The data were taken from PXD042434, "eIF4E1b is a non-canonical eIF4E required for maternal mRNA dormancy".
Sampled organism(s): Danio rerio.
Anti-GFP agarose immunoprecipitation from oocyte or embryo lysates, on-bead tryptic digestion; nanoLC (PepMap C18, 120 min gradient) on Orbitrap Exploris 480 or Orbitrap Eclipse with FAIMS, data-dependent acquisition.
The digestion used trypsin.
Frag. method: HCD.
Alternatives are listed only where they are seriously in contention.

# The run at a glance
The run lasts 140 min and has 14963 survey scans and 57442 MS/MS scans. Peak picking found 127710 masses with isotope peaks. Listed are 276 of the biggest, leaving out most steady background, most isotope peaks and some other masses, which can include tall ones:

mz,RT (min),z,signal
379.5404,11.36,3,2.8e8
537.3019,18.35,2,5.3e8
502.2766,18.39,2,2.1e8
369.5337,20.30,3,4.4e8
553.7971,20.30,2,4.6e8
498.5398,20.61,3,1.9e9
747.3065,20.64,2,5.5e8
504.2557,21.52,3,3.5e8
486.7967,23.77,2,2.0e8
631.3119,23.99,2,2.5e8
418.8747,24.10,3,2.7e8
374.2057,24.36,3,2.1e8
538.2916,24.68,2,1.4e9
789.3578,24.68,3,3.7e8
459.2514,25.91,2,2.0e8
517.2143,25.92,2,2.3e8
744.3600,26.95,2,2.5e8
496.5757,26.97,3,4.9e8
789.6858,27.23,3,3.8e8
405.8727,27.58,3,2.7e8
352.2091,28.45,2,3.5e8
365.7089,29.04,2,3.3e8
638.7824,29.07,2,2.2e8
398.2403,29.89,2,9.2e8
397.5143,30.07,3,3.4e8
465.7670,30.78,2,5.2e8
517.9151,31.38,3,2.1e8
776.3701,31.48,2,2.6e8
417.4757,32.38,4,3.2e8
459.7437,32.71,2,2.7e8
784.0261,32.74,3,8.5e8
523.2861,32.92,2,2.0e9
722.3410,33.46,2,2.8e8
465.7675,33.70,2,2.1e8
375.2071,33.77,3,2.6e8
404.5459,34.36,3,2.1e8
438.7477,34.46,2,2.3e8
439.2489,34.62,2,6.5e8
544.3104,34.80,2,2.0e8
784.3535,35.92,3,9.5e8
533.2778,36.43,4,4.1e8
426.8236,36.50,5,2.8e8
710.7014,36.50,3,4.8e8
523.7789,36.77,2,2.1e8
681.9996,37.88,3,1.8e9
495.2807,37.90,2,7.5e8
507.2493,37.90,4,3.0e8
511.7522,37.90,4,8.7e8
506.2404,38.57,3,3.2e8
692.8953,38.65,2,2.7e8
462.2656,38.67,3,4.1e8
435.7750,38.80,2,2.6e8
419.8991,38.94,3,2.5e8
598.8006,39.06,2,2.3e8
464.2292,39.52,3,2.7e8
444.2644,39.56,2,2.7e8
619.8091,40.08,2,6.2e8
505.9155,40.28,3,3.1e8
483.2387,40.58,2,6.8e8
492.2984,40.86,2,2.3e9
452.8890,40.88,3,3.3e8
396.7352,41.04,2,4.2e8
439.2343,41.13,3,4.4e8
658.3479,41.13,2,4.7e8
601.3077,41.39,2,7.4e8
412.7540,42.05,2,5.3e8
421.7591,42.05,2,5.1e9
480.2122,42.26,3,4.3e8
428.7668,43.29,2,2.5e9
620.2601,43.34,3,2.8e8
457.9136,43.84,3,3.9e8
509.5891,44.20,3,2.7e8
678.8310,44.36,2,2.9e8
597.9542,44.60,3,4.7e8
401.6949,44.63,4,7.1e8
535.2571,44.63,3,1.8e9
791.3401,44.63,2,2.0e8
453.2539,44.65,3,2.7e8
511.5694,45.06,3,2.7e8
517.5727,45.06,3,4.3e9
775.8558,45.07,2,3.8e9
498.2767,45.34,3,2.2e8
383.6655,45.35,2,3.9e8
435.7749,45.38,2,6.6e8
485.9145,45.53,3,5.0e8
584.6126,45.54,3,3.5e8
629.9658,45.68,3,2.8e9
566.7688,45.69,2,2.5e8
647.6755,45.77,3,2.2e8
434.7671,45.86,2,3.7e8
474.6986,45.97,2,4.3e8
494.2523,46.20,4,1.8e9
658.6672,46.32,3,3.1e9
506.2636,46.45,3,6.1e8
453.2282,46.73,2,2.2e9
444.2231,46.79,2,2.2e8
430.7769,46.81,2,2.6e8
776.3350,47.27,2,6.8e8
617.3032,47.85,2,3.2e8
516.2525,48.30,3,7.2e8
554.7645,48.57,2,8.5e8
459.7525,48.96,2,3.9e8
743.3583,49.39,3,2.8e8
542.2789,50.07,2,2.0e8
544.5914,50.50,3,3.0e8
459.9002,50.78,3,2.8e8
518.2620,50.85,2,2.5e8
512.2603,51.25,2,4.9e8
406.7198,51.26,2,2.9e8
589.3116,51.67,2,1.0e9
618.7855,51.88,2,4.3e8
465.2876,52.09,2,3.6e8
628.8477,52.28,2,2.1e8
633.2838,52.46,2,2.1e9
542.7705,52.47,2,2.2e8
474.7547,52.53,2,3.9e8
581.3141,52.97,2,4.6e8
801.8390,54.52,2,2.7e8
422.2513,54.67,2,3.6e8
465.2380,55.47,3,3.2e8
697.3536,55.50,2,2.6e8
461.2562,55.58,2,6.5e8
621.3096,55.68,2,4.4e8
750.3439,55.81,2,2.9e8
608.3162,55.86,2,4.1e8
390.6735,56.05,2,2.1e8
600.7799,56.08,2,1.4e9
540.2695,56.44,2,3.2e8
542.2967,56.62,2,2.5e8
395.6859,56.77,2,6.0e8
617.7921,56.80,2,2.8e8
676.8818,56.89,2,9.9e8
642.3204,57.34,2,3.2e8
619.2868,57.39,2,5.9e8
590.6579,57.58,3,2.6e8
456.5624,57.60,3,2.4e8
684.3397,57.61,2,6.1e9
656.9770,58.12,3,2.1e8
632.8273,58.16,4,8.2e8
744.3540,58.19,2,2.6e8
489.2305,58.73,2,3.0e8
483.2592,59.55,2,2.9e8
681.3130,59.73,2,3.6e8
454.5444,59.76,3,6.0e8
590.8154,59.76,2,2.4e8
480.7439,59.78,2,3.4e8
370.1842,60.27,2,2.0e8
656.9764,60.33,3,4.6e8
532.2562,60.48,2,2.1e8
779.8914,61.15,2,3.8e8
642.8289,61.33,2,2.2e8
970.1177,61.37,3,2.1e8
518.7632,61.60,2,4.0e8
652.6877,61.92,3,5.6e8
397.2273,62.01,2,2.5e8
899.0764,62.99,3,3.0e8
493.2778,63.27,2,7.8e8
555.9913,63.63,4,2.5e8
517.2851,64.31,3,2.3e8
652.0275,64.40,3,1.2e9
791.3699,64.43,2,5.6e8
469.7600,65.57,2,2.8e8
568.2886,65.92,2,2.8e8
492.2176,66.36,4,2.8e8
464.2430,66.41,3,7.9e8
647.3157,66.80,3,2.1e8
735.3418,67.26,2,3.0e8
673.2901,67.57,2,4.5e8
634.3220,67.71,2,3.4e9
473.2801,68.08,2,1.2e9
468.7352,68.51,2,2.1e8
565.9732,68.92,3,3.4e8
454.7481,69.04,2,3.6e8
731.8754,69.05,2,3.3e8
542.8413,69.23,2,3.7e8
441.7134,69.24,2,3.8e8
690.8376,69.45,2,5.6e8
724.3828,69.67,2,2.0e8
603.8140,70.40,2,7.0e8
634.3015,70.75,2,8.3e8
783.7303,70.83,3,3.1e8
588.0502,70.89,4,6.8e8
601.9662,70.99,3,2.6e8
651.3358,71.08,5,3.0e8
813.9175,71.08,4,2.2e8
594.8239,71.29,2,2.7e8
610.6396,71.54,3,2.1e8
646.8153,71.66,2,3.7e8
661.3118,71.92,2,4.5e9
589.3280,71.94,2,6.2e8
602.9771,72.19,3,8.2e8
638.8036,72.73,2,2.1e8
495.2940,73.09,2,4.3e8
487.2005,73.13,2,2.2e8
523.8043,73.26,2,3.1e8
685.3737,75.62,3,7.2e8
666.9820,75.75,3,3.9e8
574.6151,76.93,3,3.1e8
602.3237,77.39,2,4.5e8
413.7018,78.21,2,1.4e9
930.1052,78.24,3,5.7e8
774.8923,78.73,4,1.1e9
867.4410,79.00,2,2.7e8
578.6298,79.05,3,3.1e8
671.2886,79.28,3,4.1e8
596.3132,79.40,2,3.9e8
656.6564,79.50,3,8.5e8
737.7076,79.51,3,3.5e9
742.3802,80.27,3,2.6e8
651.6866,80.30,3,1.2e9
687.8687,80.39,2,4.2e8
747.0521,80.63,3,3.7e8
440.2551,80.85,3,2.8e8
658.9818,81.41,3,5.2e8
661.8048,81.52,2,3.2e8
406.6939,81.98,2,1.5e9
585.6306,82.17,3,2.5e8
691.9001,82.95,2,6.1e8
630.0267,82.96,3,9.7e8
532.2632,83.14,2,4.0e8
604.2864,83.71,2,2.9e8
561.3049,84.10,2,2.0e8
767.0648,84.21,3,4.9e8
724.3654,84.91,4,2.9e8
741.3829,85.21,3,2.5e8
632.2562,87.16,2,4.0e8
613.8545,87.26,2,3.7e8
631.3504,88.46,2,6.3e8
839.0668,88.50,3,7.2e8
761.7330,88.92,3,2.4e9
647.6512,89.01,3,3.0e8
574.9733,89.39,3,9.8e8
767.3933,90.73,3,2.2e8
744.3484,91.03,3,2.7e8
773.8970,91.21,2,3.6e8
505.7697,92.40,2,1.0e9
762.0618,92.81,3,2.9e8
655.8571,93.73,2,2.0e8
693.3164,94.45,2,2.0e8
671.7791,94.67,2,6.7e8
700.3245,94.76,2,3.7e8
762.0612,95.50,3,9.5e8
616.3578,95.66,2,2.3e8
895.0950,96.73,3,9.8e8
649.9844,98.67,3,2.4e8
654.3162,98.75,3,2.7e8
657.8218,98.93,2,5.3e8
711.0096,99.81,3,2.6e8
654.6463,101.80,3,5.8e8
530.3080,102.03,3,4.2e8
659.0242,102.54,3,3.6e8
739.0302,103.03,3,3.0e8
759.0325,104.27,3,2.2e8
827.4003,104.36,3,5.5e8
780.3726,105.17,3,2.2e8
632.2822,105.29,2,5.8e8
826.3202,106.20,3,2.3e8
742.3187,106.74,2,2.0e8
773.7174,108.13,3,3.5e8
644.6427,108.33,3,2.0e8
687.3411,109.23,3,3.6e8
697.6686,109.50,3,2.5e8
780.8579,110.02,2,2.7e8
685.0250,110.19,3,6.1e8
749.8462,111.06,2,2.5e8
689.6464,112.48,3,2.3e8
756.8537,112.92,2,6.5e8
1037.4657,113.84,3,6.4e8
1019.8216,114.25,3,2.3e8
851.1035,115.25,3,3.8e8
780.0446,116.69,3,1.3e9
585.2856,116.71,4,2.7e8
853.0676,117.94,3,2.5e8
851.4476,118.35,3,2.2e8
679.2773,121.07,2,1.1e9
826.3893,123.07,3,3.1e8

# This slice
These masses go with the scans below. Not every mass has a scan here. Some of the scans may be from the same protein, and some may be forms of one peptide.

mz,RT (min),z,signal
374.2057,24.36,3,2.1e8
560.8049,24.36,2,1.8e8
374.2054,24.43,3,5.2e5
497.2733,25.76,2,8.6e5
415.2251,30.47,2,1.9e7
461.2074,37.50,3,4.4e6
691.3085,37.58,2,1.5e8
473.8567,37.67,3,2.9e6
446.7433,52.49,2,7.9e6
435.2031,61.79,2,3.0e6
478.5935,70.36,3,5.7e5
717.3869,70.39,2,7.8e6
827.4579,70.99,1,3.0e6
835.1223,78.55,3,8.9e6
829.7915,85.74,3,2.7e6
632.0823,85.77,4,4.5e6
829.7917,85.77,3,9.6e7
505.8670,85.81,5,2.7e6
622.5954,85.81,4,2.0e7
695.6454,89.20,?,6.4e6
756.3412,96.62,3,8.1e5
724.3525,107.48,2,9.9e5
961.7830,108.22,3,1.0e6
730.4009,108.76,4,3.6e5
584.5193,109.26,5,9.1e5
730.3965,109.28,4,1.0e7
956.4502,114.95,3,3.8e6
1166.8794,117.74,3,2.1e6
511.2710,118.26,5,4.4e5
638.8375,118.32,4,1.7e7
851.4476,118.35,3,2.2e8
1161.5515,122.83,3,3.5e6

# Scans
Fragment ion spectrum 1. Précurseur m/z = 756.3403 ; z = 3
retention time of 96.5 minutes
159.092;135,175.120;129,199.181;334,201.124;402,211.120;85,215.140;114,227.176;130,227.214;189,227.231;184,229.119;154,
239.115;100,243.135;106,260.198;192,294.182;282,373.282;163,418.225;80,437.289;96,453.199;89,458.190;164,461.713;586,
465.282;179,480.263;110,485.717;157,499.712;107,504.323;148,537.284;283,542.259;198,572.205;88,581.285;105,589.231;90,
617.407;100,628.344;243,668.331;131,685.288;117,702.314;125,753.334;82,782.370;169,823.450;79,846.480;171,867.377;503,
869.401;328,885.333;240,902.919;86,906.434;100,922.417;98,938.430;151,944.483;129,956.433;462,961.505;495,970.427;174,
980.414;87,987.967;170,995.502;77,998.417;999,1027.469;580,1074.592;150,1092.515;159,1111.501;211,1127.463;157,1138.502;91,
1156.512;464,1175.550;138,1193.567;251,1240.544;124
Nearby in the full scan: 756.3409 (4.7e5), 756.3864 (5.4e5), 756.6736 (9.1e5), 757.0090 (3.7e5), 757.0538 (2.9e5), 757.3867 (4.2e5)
Likeliest peptide: ISGWHGDNMLEASSNMGWFK
Assignment confidence: very strong
Protein: Elongation factor 1-alpha (eef1a, Q92005)
Peak identities:
ion	m/z
b9	998.42
y9	1027.47
b8	867.38
y10	1156.51
y8	956.43
b2	201.12
y7	869.40
y4	537.28
y2	294.18
b10	1111.50
a9	970.43
y6	782.37
y8-H2O	938.43
imm. W	159.09
y5	668.33
b11	1240.54
int LE-CO	215.14
y3	480.26
b9^2+	499.71
int LE	243.14
b5	581.29
y10-H2O	1138.50
b9-H2O	980.41
b7	753.33

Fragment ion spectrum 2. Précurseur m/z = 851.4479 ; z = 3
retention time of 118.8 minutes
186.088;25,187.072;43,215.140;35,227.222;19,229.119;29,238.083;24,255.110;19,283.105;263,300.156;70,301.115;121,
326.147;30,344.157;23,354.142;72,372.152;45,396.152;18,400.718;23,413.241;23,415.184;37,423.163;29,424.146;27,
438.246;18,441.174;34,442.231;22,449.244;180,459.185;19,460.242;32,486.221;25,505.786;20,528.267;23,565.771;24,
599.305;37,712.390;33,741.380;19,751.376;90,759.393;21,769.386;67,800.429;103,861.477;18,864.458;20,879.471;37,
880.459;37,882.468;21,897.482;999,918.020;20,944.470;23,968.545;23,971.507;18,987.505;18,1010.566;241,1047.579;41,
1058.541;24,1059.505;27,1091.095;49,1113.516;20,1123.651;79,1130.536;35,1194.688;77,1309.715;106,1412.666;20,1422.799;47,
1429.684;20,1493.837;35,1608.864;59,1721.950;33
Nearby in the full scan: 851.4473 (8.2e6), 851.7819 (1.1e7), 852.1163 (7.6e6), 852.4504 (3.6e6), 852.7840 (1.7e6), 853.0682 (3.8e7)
Likeliest peptide: EGNASGTTLLDALDAILPPSRPTDK
Assignment confidence: very strong
Protein: Elongation factor 1-alpha (eef1a, Q92005)
Peak identities:
ion	m/z
y8	897.48
b3-H2O	283.11
y9	1010.57
y8^2+	449.24
b3	301.12
y12	1309.72
y7	800.43
y10	1123.65
y11	1194.69
b4-H2O	354.14
int LDA	300.16
y15	1608.86
y21^2+	1091.10
y13	1422.80
b4	372.15
b2	187.07
y20^2+	1047.58
y8-NH3	880.46
int DALD	415.18
y8-H2O	879.47
y14	1493.84
int TL	215.14
b12	1130.54
b5-H2O	441.17
y16	1721.95
y4	460.24
int LD	229.12
b11	1059.51
int NA	186.09
a4	344.16
y7^2+	400.72
int LLDA	413.24
b10	944.47
y18^2+	968.55
y4-H2O	442.23
y9^2+	505.79
b15	1429.68
y17^2+	918.02
b12-NH3	1113.52
b15-NH3	1412.67
b5	459.19
int PPSR	438.25
y16^2+	861.48

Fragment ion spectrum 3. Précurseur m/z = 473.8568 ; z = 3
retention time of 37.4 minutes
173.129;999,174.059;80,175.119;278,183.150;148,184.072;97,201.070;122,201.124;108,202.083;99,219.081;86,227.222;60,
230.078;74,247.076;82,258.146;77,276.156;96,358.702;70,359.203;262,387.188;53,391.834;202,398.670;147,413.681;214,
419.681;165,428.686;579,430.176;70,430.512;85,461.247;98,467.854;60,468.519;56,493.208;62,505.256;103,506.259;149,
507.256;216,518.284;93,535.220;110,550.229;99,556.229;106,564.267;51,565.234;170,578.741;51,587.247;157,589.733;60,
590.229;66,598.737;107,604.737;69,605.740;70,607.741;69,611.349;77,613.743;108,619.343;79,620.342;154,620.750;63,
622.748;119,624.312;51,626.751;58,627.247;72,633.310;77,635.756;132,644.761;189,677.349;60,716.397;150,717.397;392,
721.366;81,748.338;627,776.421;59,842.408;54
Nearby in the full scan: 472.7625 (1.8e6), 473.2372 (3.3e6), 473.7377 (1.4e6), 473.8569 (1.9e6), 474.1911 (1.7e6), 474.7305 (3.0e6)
Likeliest peptide: MDSTEPPYSQAR with a calcium ion in place of two protons (+37.947 Da) (unlocalised)
Assignment confidence: strong
Protein: Elongation factor 1-alpha (eef1a, Q92005)
Peak identities:
ion	m/z
y1	175.12
y10^3+	391.83
y11^2+	644.76
y10^2+	587.25
y11-H2O^2+	635.76
y9-NH3^2+	535.22
y4	461.25
a2	219.08
y11^3+ isotope	430.51
b2	247.08
y6	721.37
y11^3+	430.18
y8^2+	493.21
p-H2O^3+	467.85
y5	624.31

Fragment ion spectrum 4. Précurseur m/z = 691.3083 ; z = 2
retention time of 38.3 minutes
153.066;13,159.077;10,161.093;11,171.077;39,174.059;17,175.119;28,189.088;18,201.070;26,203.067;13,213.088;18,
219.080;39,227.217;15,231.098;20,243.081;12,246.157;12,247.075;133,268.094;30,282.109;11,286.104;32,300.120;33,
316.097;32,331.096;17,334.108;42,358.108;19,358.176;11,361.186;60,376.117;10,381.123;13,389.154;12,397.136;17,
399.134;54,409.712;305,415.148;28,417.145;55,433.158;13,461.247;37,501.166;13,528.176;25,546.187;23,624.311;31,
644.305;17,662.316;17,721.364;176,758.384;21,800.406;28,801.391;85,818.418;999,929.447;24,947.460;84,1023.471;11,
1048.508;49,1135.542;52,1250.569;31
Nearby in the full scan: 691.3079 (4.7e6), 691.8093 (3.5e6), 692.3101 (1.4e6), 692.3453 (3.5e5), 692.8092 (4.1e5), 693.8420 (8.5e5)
Relative to scan 3, this peptide measures about 37.95 Da lighter. Shared peaks include scan 3's b2, y1, y4, y5 and y6.
Likeliest peptide: MDSTEPPYSQAR
Assignment confidence: very strong
Protein: Elongation factor 1-alpha (eef1a, Q92005)
Peak identities:
ion	m/z
y7	818.42
y7^2+	409.71
y6	721.36
b2	247.08
y7-NH3	801.39
y8	947.46
y6^2+	361.19
b4-H2O	417.15
y10	1135.54
y9	1048.51
b3	334.11
a2	219.08
int ST-H2O	171.08
y4	461.25
b3-H2O	316.10
y5	624.31
y11	1250.57
y7-H2O	800.41
y1	175.12
y8-H2O	929.45
b5-H2O	546.19
int TE	231.10
int TE-H2O	213.09
int ST	189.09
int PPYSQA	644.31
int DS	203.07
int DSTE	433.16
y2	246.16
int ST-CO	161.09
int PPY	358.18

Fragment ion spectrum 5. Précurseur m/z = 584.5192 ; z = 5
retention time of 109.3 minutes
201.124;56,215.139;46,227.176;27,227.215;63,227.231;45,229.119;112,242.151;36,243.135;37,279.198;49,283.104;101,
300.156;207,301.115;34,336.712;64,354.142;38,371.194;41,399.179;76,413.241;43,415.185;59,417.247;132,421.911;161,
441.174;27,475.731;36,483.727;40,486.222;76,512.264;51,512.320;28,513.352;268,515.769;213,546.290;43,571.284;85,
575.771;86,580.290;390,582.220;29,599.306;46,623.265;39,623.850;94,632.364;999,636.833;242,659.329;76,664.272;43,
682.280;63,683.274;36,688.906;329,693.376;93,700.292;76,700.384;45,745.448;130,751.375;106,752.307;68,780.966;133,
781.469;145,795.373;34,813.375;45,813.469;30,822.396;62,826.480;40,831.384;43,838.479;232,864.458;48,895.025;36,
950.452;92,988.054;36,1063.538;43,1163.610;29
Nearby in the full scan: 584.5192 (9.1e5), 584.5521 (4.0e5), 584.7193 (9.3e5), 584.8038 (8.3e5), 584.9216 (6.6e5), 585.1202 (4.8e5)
Against scan 2, this peptide measures about 366.24 Da heavier. Shared peaks include that scan's b3. Moved by the same mass, divided by the ion's charge: that scan's y4 to 826.48 (y7 here), y8^2+ to 632.36 (y11^2+ here), y9^2+ to 688.91 (y12^2+ here).
Likeliest peptide: EGNASGTTLLDALDAILPPSRPTDKPLR
Assignment confidence: strong
Protein: Elongation factor 1-alpha (eef1a, Q92005)
Peak identities:
ion	m/z
y11^2+	632.36
y12^2+	688.91
y4	513.35
y15^2+	838.48
int LDA	300.16
y11^3+	421.91
y14^2+ isotope	781.47
y14^2+	780.97
y13^2+	745.45
int LD	229.12
b3-H2O	283.10
y11-NH3^2+	623.85
b8-H2O	700.29
int DALD	415.19
int LD-CO	201.12
int TL	215.14
b9-H2O	813.38
int LLDA	413.24
b9	831.38
int ALDA	371.19
y7	826.48
b4-H2O	354.14
y16^2+	895.03
y18^2+	988.05
b3	301.12
int LL	227.18
b5-H2O	441.17

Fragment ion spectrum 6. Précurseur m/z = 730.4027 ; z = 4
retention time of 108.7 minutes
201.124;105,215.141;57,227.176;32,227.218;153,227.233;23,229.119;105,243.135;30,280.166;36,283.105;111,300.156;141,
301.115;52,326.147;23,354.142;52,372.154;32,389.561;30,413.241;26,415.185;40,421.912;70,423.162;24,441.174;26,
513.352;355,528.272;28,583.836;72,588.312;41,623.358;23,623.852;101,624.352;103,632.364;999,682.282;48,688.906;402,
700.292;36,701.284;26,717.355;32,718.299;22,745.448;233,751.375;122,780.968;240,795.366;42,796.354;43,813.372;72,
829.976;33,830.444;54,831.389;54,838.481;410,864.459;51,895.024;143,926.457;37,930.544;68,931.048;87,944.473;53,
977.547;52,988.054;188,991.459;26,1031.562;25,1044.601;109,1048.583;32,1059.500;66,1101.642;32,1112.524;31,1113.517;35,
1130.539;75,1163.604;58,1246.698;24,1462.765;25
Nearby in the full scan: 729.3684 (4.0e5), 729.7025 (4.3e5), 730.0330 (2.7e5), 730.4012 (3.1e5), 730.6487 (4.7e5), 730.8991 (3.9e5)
Same neutral mass as scan 5, at another charge. Shared peaks include scan 5's y11^2+, y11^3+, y12^2+, y13^2+, y14^2+, y15^2+, y16^2+ and y18^2+.
Likeliest peptide: EGNASGTTLLDALDAILPPSRPTDKPLR
Assignment confidence: strong
Protein: Elongation factor 1-alpha (eef1a, Q92005)
Peak identities:
ion	m/z
y11^2+	632.36
y15^2+	838.48
y12^2+	688.91
y4	513.35
y14^2+	780.97
y13^2+	745.45
y18^2+	988.05
y16^2+	895.02
int LDA	300.16
b3-H2O	283.11
y19^2+	1044.60
int LD-CO	201.12
int LD	229.12
y11-NH3^2+ isotope	624.35
y11-NH3^2+	623.85
y17^2+ isotope	931.05
b12	1130.54
y10^2+	583.84
b9-H2O	813.37
y11^3+	421.91
y17^2+	930.54
b11	1059.50
int TL	215.14
b9	831.39
b10	944.47
b4-H2O	354.14
b3	301.12
int DALD	415.19
b10-H2O	926.46
b8-H2O	700.29
b12-NH3	1113.52
int LL	227.18
b4	372.15
b12-H2O	1112.52
y10^3+	389.56
int LLDA	413.24
b5-H2O	441.17
y11-NH3	1246.70
y11-H2O^2+	623.36
b8	718.30

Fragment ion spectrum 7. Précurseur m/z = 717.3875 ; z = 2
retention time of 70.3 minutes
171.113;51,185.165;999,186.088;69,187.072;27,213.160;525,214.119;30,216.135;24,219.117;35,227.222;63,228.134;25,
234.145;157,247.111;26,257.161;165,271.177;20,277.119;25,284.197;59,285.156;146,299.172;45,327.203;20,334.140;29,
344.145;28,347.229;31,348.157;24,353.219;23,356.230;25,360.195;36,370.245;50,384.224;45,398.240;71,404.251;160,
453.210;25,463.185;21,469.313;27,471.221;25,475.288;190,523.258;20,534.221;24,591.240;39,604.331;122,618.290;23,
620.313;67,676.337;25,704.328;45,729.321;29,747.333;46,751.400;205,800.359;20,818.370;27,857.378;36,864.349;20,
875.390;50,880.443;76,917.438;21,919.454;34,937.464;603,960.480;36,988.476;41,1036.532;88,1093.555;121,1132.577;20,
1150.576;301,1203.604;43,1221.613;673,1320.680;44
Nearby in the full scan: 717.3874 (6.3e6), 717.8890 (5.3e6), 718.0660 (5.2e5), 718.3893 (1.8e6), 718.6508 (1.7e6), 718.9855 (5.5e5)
Likeliest peptide: IVAGGVGEFEAGISK
Assignment confidence: very strong
Protein: Elongation factor 1-alpha (eef1a, Q92005)
Peak identities:
ion	m/z
a2	185.17
y13	1221.61
y9	937.46
b2	213.16
y12	1150.58
y7	751.40
y5	475.29
y4	404.25
y2	234.15
int VAGG	285.16
y6	604.33
y11	1093.56
y10	1036.53
y8	880.44
b5	398.24
int AGG	186.09
b3	284.20
int VA	171.11
a5	370.25
y14	1320.68
y13-H2O	1203.60
y9-H2O	919.45
y3	347.23
int GGV	214.12
int GEF	334.14
int GE	187.07
int VAG	228.13
int EF	277.12
y2-H2O	216.14
int FEA	348.16
int GEFE	463.19

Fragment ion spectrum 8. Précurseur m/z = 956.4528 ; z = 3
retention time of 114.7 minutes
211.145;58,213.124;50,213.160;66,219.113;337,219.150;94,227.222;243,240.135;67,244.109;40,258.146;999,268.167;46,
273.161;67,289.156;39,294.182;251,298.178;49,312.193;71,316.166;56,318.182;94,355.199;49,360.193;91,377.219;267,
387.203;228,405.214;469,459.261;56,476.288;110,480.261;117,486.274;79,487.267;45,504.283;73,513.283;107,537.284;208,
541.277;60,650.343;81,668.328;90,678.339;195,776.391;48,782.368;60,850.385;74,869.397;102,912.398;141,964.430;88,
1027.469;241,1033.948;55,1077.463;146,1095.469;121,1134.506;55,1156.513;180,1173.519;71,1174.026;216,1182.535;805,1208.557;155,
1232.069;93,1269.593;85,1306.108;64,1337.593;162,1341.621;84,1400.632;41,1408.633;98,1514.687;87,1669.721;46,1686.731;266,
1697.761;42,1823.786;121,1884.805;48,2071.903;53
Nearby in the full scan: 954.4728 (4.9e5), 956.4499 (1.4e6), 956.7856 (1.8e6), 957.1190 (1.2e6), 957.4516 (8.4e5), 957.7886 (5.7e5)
Relative to scan 1, this peptide measures about 600.34 Da heavier. Shared peaks include scan 1's y2, y3, y4, y5, y6, y7, y9 and y10.
Likeliest peptide: SVAFVPISGWHGDNMLEASSNMGWFK
Assignment confidence: very strong
Protein: Elongation factor 1-alpha (eef1a, Q92005)
Peak identities:
ion	m/z
b3	258.15
y21^2+	1182.54
b4	405.21
int AF	219.11
a4	377.22
y15	1686.73
y2	294.18
y9	1027.47
b4-H2O	387.20
y21-NH3^2+	1174.03
y4	537.28
int PISGWH	678.34
y10	1156.51
y19^2+	1077.46
y16^2+	912.40
y16	1823.79
y3	480.26
a5	476.29
y7	869.40
int VAF	318.18
y22^2+	1232.07
y5	668.33
y13	1514.69
y11	1269.59
b5-H2O	486.27
b5	504.28
y21-H2O^2+	1173.52
b3-H2O	240.14
int PISGW	541.28
y6	782.37
int PI	211.15
y18^2+	1033.95
int PIS	298.18
int PISG	355.20
y12	1400.63
int GW	244.11

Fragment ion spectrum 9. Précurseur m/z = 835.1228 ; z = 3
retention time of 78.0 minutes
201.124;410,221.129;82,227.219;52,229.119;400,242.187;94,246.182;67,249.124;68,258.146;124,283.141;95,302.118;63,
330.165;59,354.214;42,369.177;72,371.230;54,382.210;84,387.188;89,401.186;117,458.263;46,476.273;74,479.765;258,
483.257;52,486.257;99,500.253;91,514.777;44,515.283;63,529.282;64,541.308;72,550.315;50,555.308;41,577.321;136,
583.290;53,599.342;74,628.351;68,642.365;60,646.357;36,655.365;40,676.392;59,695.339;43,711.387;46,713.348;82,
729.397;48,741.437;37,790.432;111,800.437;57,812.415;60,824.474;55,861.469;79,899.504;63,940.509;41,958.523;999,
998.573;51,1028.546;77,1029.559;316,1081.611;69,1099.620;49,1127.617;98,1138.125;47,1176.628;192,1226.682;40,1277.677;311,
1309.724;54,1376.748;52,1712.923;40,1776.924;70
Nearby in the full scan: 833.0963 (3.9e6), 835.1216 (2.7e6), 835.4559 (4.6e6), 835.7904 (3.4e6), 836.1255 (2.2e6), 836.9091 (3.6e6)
Likeliest peptide: VETGVLKPGM(ox)VVTFAPANVTTEVK
Assignment confidence: very strong
Protein: Elongation factor 1-alpha (eef1a, Q92005)
Peak identities:
ion	m/z
y9	958.52
a2	201.12
b2	229.12
y10	1029.56
y12	1277.68
y9^2+	479.77
y11	1176.63
y5	577.32
int TGV	258.15
int PGM(ox)V	401.19
y7	790.43
b5	486.26
b11	1127.62
int PAN	283.14
int LK	242.19
int PGM(ox)VV	500.25
b4	387.19
int PANV	382.21
int TF-CO	221.13
y8	861.47
b10	1028.55
b6	599.34
y4	476.27
b4-H2O	369.18
y17	1776.92
int TF	249.12
y2	246.18
y10^2+	515.28
int PGM(ox)	302.12
b3	330.17
y6	676.39
b13-H2O	1309.72
int TGVL	371.23
int PANVT	483.26
y13	1376.75
a11	1099.62
b14-NH3^2+	729.40
y22^2+	1138.13
y4-H2O	458.26
b10^2+	514.78
b11-H2O^2+	555.31
y9-H2O	940.51
y17-CH4SO	1712.92
b12	1226.68
b13-H2O^2+	655.37

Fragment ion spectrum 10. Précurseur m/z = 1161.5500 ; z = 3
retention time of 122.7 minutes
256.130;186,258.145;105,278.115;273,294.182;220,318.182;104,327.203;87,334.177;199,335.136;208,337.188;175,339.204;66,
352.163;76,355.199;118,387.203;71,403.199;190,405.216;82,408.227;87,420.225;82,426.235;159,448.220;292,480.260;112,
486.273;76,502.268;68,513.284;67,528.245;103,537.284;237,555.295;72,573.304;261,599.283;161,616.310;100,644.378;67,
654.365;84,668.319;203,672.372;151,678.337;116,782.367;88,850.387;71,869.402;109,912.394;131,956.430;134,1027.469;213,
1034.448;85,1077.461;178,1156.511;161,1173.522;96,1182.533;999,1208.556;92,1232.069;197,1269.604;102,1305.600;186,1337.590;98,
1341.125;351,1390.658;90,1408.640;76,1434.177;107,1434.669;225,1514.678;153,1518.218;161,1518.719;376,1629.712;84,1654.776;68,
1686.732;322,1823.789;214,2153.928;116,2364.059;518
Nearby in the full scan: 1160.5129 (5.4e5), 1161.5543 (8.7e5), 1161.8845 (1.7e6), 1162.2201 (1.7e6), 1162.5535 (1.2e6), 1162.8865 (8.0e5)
Against scan 8, this peptide measures about 615.29 Da heavier. The peaks in common include scan 8's y11, y13, y15, y16, y16^2+, y19^2+, y21^2+ and y22^2+.
Likeliest peptide: IGYNPASVAFVPISGWHGDNMLEASSNMGWFK
Assignment confidence: very strong
Protein: Elongation factor 1-alpha (eef1a, Q92005)
Peak identities:
ion	m/z
y21^2+	1182.53
y21	2364.06
y28^2+ isotope	1518.72
y24^2+	1341.13
y15	1686.73
b4	448.22
int YN	278.12
int PASVAF	573.30
y4	537.28
y26^2+ isotope	1434.67
y2	294.18
y16	1823.79
y9	1027.47
int GYN	335.14
y5	668.32
b3	334.18
y22^2+	1232.07
y23^2+	1305.60
int PAS	256.13
y19^2+	1077.46
b6-NH3	599.28
y10	1156.51
y28^2+	1518.22
int PASVA	426.24
y13	1514.68
y8	956.43
y16^2+	912.39
int PASV	355.20
int PISGWH	678.34
y19	2153.93
y3	480.26
y7	869.40
y26^2+	1434.18
int ASV	258.15
int VAF	318.18
b5-NH3	528.25
y11	1269.60
b6	616.31
y21-H2O^2+	1173.52
y25^2+	1390.66
y6	782.37
y14	1629.71
int SVAF	405.22
a4	420.23

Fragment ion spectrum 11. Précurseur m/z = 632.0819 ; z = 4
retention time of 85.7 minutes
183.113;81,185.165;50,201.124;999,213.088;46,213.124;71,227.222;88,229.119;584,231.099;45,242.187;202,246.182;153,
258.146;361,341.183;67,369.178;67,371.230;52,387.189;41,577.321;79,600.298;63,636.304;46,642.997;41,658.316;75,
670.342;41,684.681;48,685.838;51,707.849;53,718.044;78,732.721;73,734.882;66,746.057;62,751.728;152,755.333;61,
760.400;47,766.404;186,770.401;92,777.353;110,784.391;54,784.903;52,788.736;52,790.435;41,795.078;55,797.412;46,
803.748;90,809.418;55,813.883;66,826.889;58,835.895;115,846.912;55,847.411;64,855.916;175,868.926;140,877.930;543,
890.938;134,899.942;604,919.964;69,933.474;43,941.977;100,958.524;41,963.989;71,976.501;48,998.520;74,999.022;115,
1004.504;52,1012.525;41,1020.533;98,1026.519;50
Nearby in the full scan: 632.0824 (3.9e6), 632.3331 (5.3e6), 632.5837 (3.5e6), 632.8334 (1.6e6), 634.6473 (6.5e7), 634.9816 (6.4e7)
Likeliest peptide: no confident match

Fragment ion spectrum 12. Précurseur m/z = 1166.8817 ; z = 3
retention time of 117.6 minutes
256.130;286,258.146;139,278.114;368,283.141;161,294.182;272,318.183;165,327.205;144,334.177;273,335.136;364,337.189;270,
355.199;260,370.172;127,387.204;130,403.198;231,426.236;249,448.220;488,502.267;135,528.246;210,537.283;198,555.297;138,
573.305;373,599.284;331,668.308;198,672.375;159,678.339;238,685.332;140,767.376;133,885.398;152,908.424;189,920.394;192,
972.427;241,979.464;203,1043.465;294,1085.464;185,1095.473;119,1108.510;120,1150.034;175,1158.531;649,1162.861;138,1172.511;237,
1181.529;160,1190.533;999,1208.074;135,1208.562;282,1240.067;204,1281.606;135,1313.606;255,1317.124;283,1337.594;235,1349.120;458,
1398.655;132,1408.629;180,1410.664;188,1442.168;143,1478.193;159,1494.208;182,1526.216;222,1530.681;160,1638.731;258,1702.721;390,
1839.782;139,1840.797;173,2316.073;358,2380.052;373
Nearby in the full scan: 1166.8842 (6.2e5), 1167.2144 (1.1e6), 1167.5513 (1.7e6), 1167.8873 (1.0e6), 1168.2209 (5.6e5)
Relative to scan 10, the neutral mass is about 16.00 Da heavier. The peaks in common include scan 10's b3, b4, y2 and y4. Shifted by that mass: that scan's y7 to 885.40, y8 to 972.43, y9 to 1043.47, y10 to 1172.51, y13 to 1530.68.
Likeliest peptide: IGYNPASVAFVPISGWHGDNMLEASSNM(ox)GWFK
Assignment confidence: very strong
Protein: Elongation factor 1-alpha (eef1a, Q92005)
Peak identities:
ion	m/z
y21^2+	1190.53
y21-CH4SO^2+	1158.53
b4	448.22
y24^2+	1349.12
y15	1702.72
y21	2380.05
int PASVAF	573.31
int YN	278.11
int GYN	335.14
b6-NH3	599.28
y9	1043.47
int PAS	256.13
y24-CH4SO^2+	1317.12
b3	334.18
y2	294.18
int PASV	355.20
y15-CH4SO	1638.73
y23^2+	1313.61
int PASVA	426.24
y8	972.43
int PISGWH	678.34
y10	1172.51
y28^2+	1526.22
b5-NH3	528.25
y22^2+	1240.07
y9-CH4SO	979.46
y4	537.28
y16^2+	920.39
y8-CH4SO	908.42
y19^2+	1085.46
y28-CH4SO^2+	1494.21
y16 isotope	1840.80
int VAF	318.18
int NPA	283.14
y13	1530.68
y21-H2O^2+	1181.53
y7	885.40
y26^2+	1442.17
b7-H2O	685.33
y16	1839.78
int ASV	258.15
y23-CH4SO^2+	1281.61
y22-CH4SO^2+	1208.07
y25^2+	1398.66
int NPAS	370.17
y10-CH4SO	1108.51

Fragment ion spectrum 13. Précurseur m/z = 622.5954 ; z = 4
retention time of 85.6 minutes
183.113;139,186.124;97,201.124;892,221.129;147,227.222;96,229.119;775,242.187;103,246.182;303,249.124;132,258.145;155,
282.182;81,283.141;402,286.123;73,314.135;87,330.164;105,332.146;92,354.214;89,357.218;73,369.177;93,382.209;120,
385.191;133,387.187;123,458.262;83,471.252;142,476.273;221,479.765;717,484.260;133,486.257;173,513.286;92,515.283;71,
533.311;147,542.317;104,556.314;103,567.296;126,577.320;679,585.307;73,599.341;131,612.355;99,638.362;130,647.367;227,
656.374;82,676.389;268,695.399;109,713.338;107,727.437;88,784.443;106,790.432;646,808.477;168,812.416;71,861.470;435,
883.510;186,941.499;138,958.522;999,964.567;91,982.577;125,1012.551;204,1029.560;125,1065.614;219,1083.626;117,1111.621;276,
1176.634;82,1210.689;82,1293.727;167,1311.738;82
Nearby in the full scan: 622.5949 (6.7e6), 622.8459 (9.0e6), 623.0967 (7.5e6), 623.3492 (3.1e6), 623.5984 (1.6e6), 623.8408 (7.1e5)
Against scan 9, this peptide measures about 15.99 Da lighter. Shared peaks include that scan's y6, y7, y8, y9, y9^2+, y10, y10^2+ and y11. Shifted by that mass: scan 9's b10 to 1012.55, b11 to 1111.62, b12 to 1210.69.
Likeliest peptide: VETGVLKPGMVVTFAPANVTTEVK
Assignment confidence: very strong
Protein: Elongation factor 1-alpha (eef1a, Q92005)
Peak identities:
ion	m/z
y9	958.52
a2	201.12
b2	229.12
y9^2+	479.77
y5	577.32
y7	790.43
y8	861.47
int PAN	283.14
y2	246.18
b11	1111.62
y6	676.39
b13-H2O^2+	647.37
y4	476.27
b10	1012.55
b5	486.26
b13-H2O	1293.73
int TGV	258.15
int TF-CO	221.13
y9-NH3^2+	471.25
y9-NH3	941.50
int PGMV	385.19
int PGMVV	484.26
int TF	249.12
b6	599.34
y10	1029.56
b4	387.19
int PANV	382.21
a11	1083.63
b3	330.16
int LK	242.19
b11^2+	556.31
b4-H2O	369.18
int TTE	332.15
b7	727.44
int TTE-H2O	314.14
y4-H2O	458.26
b13^2+	656.37
y11	1176.63
b13	1311.74
b12	1210.69
y3-H2O	357.22
int PGMVVT	585.31
int PGM	286.12
y10^2+	515.28

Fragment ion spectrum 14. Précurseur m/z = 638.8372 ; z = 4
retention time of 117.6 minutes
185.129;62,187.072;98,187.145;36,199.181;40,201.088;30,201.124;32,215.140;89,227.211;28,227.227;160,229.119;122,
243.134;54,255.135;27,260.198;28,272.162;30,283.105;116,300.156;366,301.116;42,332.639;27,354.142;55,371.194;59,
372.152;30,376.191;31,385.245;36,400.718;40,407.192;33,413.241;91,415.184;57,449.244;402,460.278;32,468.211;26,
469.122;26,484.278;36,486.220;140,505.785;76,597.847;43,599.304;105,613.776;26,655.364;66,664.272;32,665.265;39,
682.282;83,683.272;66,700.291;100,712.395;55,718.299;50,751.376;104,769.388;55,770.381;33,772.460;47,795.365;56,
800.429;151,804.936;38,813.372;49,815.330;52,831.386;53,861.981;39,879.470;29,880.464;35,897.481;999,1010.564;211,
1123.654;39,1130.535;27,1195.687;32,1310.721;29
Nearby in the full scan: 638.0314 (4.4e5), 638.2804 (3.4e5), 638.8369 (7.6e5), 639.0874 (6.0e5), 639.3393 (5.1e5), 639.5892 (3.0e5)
Same neutral mass as scan 2, in a different charge state. The peaks in common include scan 2's b12, y7, y7^2+, y8, y8^2+, y9, y9^2+ and y10.
Likeliest peptide: EGNASGTTLLDALDAILPPSRPTDK
Assignment confidence: very strong
Protein: Elongation factor 1-alpha (eef1a, Q92005)
Peak identities:
ion	m/z
y8	897.48
y8^2+	449.24
int LDA	300.16
y9	1010.56
y7	800.43
int LD	229.12
b3-H2O	283.11
b8-H2O	700.29
b2	187.07
int LLDA	413.24
int TL	215.14
y9^2+	505.79
y12^2+	655.36
int AL	185.13
int ALDA	371.19
int DALD	415.18
b4-H2O	354.14
b9	831.39
b8	718.30
b9-H2O	813.37
y11^2+	597.85
b3	301.12
y7^2+	400.72
y10	1123.65
y15^2+	804.94
int TL-CO	187.15
int LD-CO	201.12
b4	372.15
y8-H2O	879.47
b12	1130.54

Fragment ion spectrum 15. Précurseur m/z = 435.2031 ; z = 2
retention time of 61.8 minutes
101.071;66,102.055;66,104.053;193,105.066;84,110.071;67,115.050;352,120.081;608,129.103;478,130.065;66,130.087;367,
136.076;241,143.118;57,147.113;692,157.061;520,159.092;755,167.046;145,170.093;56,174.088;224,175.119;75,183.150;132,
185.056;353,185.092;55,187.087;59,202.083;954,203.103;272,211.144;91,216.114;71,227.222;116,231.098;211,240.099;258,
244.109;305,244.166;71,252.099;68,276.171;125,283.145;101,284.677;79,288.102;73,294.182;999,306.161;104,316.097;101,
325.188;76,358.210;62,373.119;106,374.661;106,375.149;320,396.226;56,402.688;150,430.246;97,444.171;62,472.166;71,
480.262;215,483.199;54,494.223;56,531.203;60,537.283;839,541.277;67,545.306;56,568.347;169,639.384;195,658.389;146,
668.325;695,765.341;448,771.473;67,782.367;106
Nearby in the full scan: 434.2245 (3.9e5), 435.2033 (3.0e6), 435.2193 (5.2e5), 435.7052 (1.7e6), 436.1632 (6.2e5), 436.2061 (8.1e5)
Compared with scan 1, this peptide measures about 1397.61 Da lighter. Recurring here: scan 1's y2, y3, y4, y5 and y6.
Likeliest peptide: SNMGWFK
Assignment confidence: very strong
Protein: Elongation factor 1-alpha (eef1a, Q92005)
Peak identities:
ion	m/z
y2	294.18
b2	202.08
y4	537.28
imm. W	159.09
y5	668.33
y1	147.11
imm. F	120.08
y1-H2O	129.10
y6-NH3	765.34
y1-NH3	130.09
b2-NH3	185.06
int MGW	375.15
int GW	244.11
a2	174.09
y3	480.26
imm. M	104.05
y2-H2O	276.17
y6	782.37
b4-NH3	373.12
b3-NH3	316.10
int GW-CO	216.11

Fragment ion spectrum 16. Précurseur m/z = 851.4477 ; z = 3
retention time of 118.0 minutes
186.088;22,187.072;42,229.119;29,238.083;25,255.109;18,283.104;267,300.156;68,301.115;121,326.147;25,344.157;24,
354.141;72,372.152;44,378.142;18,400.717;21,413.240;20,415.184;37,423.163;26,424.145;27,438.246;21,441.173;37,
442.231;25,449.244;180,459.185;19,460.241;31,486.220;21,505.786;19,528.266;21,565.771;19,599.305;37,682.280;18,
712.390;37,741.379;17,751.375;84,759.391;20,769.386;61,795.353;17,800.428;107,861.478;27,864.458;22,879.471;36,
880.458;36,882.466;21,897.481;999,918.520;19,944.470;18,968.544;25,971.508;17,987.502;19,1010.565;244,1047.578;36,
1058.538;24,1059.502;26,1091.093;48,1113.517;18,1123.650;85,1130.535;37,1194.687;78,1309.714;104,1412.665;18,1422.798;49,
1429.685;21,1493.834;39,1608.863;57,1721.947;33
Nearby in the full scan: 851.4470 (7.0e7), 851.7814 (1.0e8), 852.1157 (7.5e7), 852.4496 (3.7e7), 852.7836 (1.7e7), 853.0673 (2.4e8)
Same precursor as scan 2. The peaks in common include that scan's y13, y14, y15, y16, y16^2+, y18^2+, y20^2+ and y21^2+.
Likeliest peptide: EGNASGTTLLDALDAILPPSRPTDK
Assignment confidence: very strong
Protein: Elongation factor 1-alpha (eef1a, Q92005)
Peak identities:
ion	m/z
y8	897.48
b3-H2O	283.10
y9	1010.57
y8^2+	449.24
b3	301.12
y7	800.43
y12	1309.71
y10	1123.65
y11	1194.69
b4-H2O	354.14
int LDA	300.16
y15	1608.86
y13	1422.80
y21^2+	1091.09
b4	372.15
b2	187.07
y14	1493.83
int DALD	415.18
b5-H2O	441.17
b12	1130.54
y8-NH3	880.46
y20^2+	1047.58
y8-H2O	879.47
y16	1721.95
y4	460.24
int LD	229.12
y16^2+	861.48
b11	1059.50
y18^2+	968.54
y4-H2O	442.23
a4	344.16
int NA	186.09
int PPSR	438.25
b15	1429.69
y7^2+	400.72
int LLDA	413.24
y9^2+	505.79
b5	459.19
b15-NH3	1412.67
b12-NH3	1113.52
b10	944.47

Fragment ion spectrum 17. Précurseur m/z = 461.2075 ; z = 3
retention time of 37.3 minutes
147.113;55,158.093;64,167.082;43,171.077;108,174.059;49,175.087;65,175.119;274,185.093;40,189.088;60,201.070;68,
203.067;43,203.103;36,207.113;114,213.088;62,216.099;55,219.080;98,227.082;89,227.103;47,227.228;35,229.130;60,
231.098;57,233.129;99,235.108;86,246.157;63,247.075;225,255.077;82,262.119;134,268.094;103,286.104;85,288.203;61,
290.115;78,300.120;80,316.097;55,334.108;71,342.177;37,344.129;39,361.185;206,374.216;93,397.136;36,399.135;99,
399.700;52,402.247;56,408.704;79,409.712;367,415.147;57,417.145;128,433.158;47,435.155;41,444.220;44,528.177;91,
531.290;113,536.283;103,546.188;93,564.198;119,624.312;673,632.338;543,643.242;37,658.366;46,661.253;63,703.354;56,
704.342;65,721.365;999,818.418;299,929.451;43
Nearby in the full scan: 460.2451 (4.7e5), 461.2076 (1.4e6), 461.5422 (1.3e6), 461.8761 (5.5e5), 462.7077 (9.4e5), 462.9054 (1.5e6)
Same neutral mass as scan 4, in a different charge state. Recurring here: scan 4's b3, y1, y2, y5, y6, y6^2+, y7 and y7^2+.
Likeliest peptide: MDSTEPPYSQAR
Assignment confidence: very strong
Protein: Elongation factor 1-alpha (eef1a, Q92005)
Peak identities:
ion	m/z
y6	721.37
y5	624.31
y7^2+	409.71
y7	818.42
y1	175.12
b2	247.08
y6^2+	361.19
b4-H2O	417.15
b5	564.20
int ST-H2O	171.08
a2	219.08
y3	374.22
b5-H2O	546.19
b3	334.11
y6-NH3	704.34
y1-NH3	158.09
y2	246.16
b6	661.25
int TE-H2O	213.09
int ST	189.09
y2-NH3	229.13
int TE	231.10
y6-H2O	703.35
int SQ	216.10
b3-H2O	316.10
int EP	227.10
int DSTE	433.16
y4-NH3	444.22
int DS	203.07
y8-H2O	929.45
b4	435.16
b6-H2O	643.24
int TE-CO	203.10

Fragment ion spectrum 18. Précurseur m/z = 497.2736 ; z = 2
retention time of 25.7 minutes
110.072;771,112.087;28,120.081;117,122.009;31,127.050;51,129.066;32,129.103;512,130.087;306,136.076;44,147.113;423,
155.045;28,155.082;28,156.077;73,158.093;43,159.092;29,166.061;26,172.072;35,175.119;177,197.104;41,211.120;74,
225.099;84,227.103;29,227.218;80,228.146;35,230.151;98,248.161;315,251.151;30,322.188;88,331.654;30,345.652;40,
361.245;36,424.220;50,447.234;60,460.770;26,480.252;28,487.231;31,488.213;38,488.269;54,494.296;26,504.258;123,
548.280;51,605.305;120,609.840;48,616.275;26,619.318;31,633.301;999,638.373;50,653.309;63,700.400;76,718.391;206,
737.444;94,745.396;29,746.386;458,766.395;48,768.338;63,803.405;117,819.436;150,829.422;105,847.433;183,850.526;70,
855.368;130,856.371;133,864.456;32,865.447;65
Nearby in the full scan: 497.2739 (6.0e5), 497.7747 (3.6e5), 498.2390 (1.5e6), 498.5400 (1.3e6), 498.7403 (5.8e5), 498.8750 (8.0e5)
Likeliest peptide: ARFEEITK
Assignment confidence: very strong
Protein: Elongation factor 1-alpha (eef1a, Q92005)
Peak identities:
ion	m/z
b5	633.30
y1-H2O	129.10
b6	746.39
y1	147.11
y2	248.16
y1-NH3	130.09
a6	718.39
b7	847.43
a7	819.44
b4	504.26
a5	605.31
imm. F	120.08
b7-H2O	829.42
y2-H2O	230.15
b2-NH3	211.12
p-H2O^2+	488.27
b7^2+	424.22
y6	766.40
y3	361.25
b2	228.15
b4-NH3	487.23
imm. R-NH3	112.09
b5-NH3	616.28

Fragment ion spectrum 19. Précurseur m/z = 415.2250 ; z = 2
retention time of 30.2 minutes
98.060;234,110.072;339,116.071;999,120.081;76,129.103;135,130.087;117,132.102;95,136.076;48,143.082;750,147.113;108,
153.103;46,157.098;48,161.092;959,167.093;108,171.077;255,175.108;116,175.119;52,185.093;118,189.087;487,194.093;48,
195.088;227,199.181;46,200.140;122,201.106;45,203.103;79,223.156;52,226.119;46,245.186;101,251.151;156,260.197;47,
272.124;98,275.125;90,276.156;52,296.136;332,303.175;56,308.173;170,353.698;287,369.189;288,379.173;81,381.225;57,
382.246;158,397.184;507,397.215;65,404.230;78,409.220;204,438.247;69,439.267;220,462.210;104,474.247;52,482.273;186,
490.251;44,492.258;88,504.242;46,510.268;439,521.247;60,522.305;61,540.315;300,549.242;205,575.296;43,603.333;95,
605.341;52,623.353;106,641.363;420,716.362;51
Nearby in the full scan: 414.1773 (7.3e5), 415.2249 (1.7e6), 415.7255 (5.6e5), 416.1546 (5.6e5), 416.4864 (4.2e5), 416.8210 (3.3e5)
Likeliest peptide: STTTGHLI
Assignment confidence: very strong
Protein: Elongation factor 1-alpha (eef1a, Q92005)
Peak identities:
ion	m/z
a2	161.09
int TTGH	397.18
b2	189.09
y6	641.36
imm. H	110.07
int TGH	296.14
y5	540.32
b2-H2O	171.08
y4	439.27
int TGHL	409.22
int GHL	308.17
y3	382.25
y6-H2O	623.35
y2	245.19
b3-H2O	272.12
y1	132.10
y5-H2O	522.31

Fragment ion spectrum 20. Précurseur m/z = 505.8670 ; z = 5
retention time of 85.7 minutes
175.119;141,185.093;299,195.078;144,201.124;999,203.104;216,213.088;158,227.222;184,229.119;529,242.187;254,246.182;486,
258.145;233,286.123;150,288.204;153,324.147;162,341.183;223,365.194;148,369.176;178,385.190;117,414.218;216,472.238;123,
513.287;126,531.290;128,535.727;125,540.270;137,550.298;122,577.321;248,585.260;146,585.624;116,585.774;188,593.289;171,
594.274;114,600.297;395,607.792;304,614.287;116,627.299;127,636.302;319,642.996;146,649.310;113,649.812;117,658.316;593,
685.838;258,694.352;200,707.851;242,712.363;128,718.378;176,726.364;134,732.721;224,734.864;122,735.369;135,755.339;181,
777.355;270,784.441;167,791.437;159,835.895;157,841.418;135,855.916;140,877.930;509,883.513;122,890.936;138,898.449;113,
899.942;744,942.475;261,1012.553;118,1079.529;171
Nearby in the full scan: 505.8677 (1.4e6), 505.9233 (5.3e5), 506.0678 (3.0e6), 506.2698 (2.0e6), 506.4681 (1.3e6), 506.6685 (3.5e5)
Likeliest peptide: VETGVLKPGMVVTFAPANVTTEVK, carrying a calcium ion in place of two protons (+37.947 Da) at an undetermined site
Assignment confidence: weak
Protein: Elongation factor 1-alpha (eef1a, Q92005), if the peptide is right
Peak identities:
ion	m/z
a2	201.12
y17^2+	899.94
y12^2+	658.32
b2	229.12
y2	246.18
y11^2+	607.79
y13^2+	707.85
int TGV	258.15
y21^3+	732.72
int KPGM	414.22
b4-H2O	369.18
int PGM	286.12
y18^3+	643.00
y17-H2O^2+	890.94
b10	1012.55
int PGMV	385.19
y12-H2O^2+ isotope	649.81
y12-H2O^2+	649.31

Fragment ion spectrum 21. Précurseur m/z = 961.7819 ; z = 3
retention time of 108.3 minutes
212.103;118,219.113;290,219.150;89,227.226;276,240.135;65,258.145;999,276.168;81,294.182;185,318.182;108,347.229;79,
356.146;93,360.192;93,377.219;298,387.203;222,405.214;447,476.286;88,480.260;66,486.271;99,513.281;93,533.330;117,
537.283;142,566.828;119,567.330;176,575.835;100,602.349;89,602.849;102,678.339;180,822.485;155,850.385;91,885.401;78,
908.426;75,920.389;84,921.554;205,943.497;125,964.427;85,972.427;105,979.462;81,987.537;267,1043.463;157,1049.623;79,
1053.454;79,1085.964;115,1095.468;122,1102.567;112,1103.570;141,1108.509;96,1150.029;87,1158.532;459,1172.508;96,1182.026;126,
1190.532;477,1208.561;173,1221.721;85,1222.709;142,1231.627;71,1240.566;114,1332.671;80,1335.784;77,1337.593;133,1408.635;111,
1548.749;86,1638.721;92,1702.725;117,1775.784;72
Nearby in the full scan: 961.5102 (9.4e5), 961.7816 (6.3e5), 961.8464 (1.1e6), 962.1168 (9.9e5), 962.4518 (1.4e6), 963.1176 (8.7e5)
Compared with scan 8, this peptide measures about 15.99 Da heavier. Recurring here: that scan's b3, b4, y2, y3 and y4. Moved by the same mass, divided by the ion's charge: that scan's y7 to 885.40, y9 to 1043.46, y10 to 1172.51, y15 to 1702.73, y16^2+ to 920.39.
Likeliest peptide: SVAFVPISGWHGDNMLEASSNM(ox)GWFK
Assignment confidence: strong
Protein: Elongation factor 1-alpha (eef1a, Q92005)
Peak identities:
ion	m/z
b3	258.15
y21^2+	1190.53
y21-CH4SO^2+	1158.53
b4	405.21
a4	377.22
b4-H2O	387.20
y2	294.18
int PISGWH	678.34
y9	1043.46
y4	537.28
y21-NH3^2+	1182.03
y15	1702.73
int VAF	318.18
y8	972.43
b5-H2O	486.27
y10	1172.51
y10-CH4SO	1108.51
y15-CH4SO	1638.72
y16^2+	920.39
y9-CH4SO	979.46
y7	885.40
y8-CH4SO	908.43
y16-CH4SO	1775.78
y3	480.26
b3-H2O	240.14

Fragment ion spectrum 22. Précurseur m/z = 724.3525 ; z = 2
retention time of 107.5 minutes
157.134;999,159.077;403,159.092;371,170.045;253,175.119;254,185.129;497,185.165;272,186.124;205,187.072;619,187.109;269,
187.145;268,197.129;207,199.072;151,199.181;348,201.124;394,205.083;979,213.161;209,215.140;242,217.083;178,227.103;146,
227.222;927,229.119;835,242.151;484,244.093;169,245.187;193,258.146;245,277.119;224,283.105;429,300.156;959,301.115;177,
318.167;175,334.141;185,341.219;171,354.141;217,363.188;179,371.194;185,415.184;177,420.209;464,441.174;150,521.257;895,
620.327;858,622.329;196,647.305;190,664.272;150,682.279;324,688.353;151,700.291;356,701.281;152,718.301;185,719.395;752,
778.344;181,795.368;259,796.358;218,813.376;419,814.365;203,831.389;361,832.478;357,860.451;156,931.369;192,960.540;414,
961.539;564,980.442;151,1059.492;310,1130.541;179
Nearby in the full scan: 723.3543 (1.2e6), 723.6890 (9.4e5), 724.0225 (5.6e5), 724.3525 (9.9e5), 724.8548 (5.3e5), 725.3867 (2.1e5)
Against scan 14, this peptide measures about 1104.63 Da lighter. Recurring here: scan 14's b2, b3, b8, b9 and b12.
Likeliest peptide: EGNASGTTLLDALDA
Assignment confidence: very strong
Protein: Elongation factor 1-alpha (eef1a, Q92005)
Peak identities:
ion	m/z
y2	205.08
y3-H2O	300.16
b2	187.07
b3-H2O	283.11
b9-H2O	813.38
a2	159.08
b9	831.39
b8-H2O	700.29
b11	1059.49
b4-H2O	354.14
b9-NH3	814.37
b8	718.30
y4-H2O	371.19
b12	1130.54
int DALD	415.18
b3	301.12
y3	318.17
b8-NH3	701.28
b5-H2O	441.17

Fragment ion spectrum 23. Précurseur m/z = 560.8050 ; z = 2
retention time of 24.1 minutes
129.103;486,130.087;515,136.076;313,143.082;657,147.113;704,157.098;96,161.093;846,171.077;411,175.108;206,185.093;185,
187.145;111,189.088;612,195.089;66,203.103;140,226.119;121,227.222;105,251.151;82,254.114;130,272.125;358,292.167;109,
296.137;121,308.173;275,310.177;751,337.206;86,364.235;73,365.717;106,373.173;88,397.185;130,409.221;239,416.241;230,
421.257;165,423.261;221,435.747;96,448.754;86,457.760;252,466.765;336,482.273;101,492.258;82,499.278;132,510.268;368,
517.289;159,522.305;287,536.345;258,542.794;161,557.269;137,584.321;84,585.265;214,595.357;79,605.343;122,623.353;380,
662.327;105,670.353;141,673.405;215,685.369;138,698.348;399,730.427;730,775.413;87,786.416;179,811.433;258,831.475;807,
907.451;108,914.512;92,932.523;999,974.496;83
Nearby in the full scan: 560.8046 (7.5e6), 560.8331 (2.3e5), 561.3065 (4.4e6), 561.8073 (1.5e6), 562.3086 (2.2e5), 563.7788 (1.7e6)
Relative to scan 19, this peptide measures about 291.16 Da heavier. Shared peaks include that scan's b2. Moved by the same mass: that scan's y1 to 423.26 (y3 here), y2 to 536.35 (y4 here), y3 to 673.41 (y5 here), y4 to 730.43 (y6 here), y5 to 831.48 (y7 here).
Likeliest peptide: STTTGHLIYK
Assignment confidence: very strong
Protein: Elongation factor 1-alpha (eef1a, Q92005)
Peak identities:
ion	m/z
y8	932.52
a2	161.09
y7	831.48
y2	310.18
y6	730.43
y1	147.11
b2	189.09
y1-NH3	130.09
y1-H2O	129.10
b2-H2O	171.08
b7	698.35
b3-H2O	272.13
y8^2+	466.77
imm. Y	136.08
int GHL	308.17
b8	811.43
y4	536.35
y8-H2O^2+	457.76
int TGHL	409.22
y7^2+	416.24
y3	423.26
y5	673.41
b6	585.27
int TT-CO	175.11
int TT-H2O	185.09
int GHLI	421.26
y9^2+	517.29
a7	670.35
int TT	203.10
a6	557.27
int TTGH	397.19
int TGH	296.14
y2-H2O	292.17
y6^2+	365.72
y8-H2O	914.51
b4-H2O	373.17
y5^2+	337.21
b9	974.50
int HL	251.15
int HLI	364.24
int GH	195.09

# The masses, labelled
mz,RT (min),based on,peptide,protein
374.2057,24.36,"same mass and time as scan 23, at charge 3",STTTGHLIYK,eef1a
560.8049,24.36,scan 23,STTTGHLIYK,eef1a
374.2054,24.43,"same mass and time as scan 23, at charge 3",STTTGHLIYK,eef1a
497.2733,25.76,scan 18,ARFEEITK,eef1a
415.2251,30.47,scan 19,STTTGHLI,eef1a
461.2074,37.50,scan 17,MDSTEPPYSQAR,eef1a
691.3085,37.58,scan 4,MDSTEPPYSQAR,eef1a
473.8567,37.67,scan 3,"MDSTEPPYSQAR, carrying a calcium ion in place of two protons (+37.947 Da) at an undetermined site",eef1a
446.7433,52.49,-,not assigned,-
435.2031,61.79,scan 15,SNMGWFK,eef1a
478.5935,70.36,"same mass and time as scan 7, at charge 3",IVAGGVGEFEAGISK,eef1a
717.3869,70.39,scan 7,IVAGGVGEFEAGISK,eef1a
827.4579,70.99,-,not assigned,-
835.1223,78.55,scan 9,VETGVLKPGM(ox)VVTFAPANVTTEVK,eef1a
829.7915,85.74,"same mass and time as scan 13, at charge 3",VETGVLKPGMVVTFAPANVTTEVK,eef1a
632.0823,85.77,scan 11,not assigned,-
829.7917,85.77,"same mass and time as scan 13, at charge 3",VETGVLKPGMVVTFAPANVTTEVK,eef1a
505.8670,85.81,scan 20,"VETGVLKPGMVVTFAPANVTTEVK and a calcium ion in place of two protons (+37.947 Da), position not fixed by the fragments (only a guess)","eef1a, if the peptide is right"
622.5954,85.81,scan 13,VETGVLKPGMVVTFAPANVTTEVK,eef1a
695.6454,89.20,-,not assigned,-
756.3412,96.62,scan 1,ISGWHGDNMLEASSNMGWFK,eef1a
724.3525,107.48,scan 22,EGNASGTTLLDALDA,eef1a
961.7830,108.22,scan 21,SVAFVPISGWHGDNMLEASSNM(ox)GWFK,eef1a
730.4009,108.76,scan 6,EGNASGTTLLDALDAILPPSRPTDKPLR,eef1a
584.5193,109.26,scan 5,EGNASGTTLLDALDAILPPSRPTDKPLR,eef1a
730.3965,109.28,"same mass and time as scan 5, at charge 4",EGNASGTTLLDALDAILPPSRPTDKPLR,eef1a
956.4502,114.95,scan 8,SVAFVPISGWHGDNMLEASSNMGWFK,eef1a
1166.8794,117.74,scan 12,IGYNPASVAFVPISGWHGDNMLEASSNM(ox)GWFK,eef1a
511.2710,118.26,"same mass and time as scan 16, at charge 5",EGNASGTTLLDALDAILPPSRPTDK,eef1a
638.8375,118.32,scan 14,EGNASGTTLLDALDAILPPSRPTDK,eef1a
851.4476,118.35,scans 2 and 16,EGNASGTTLLDALDAILPPSRPTDK,eef1a
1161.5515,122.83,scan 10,IGYNPASVAFVPISGWHGDNMLEASSNMGWFK,eef1a

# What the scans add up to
- Scans 1, 2, 3, 4, 5, 6, 7, 8, 9, 10, 12, 13, 14, 15, 16, 17, 18, 19, 21, 22 and 23: 13 peptides of Elongation factor 1-alpha (eef1a, Q92005). These scans cover residues 21-30, 115-129, 155-172, 181-212, 220-247 and 267-290 of its 462 residues. Scan 20 may belong here too.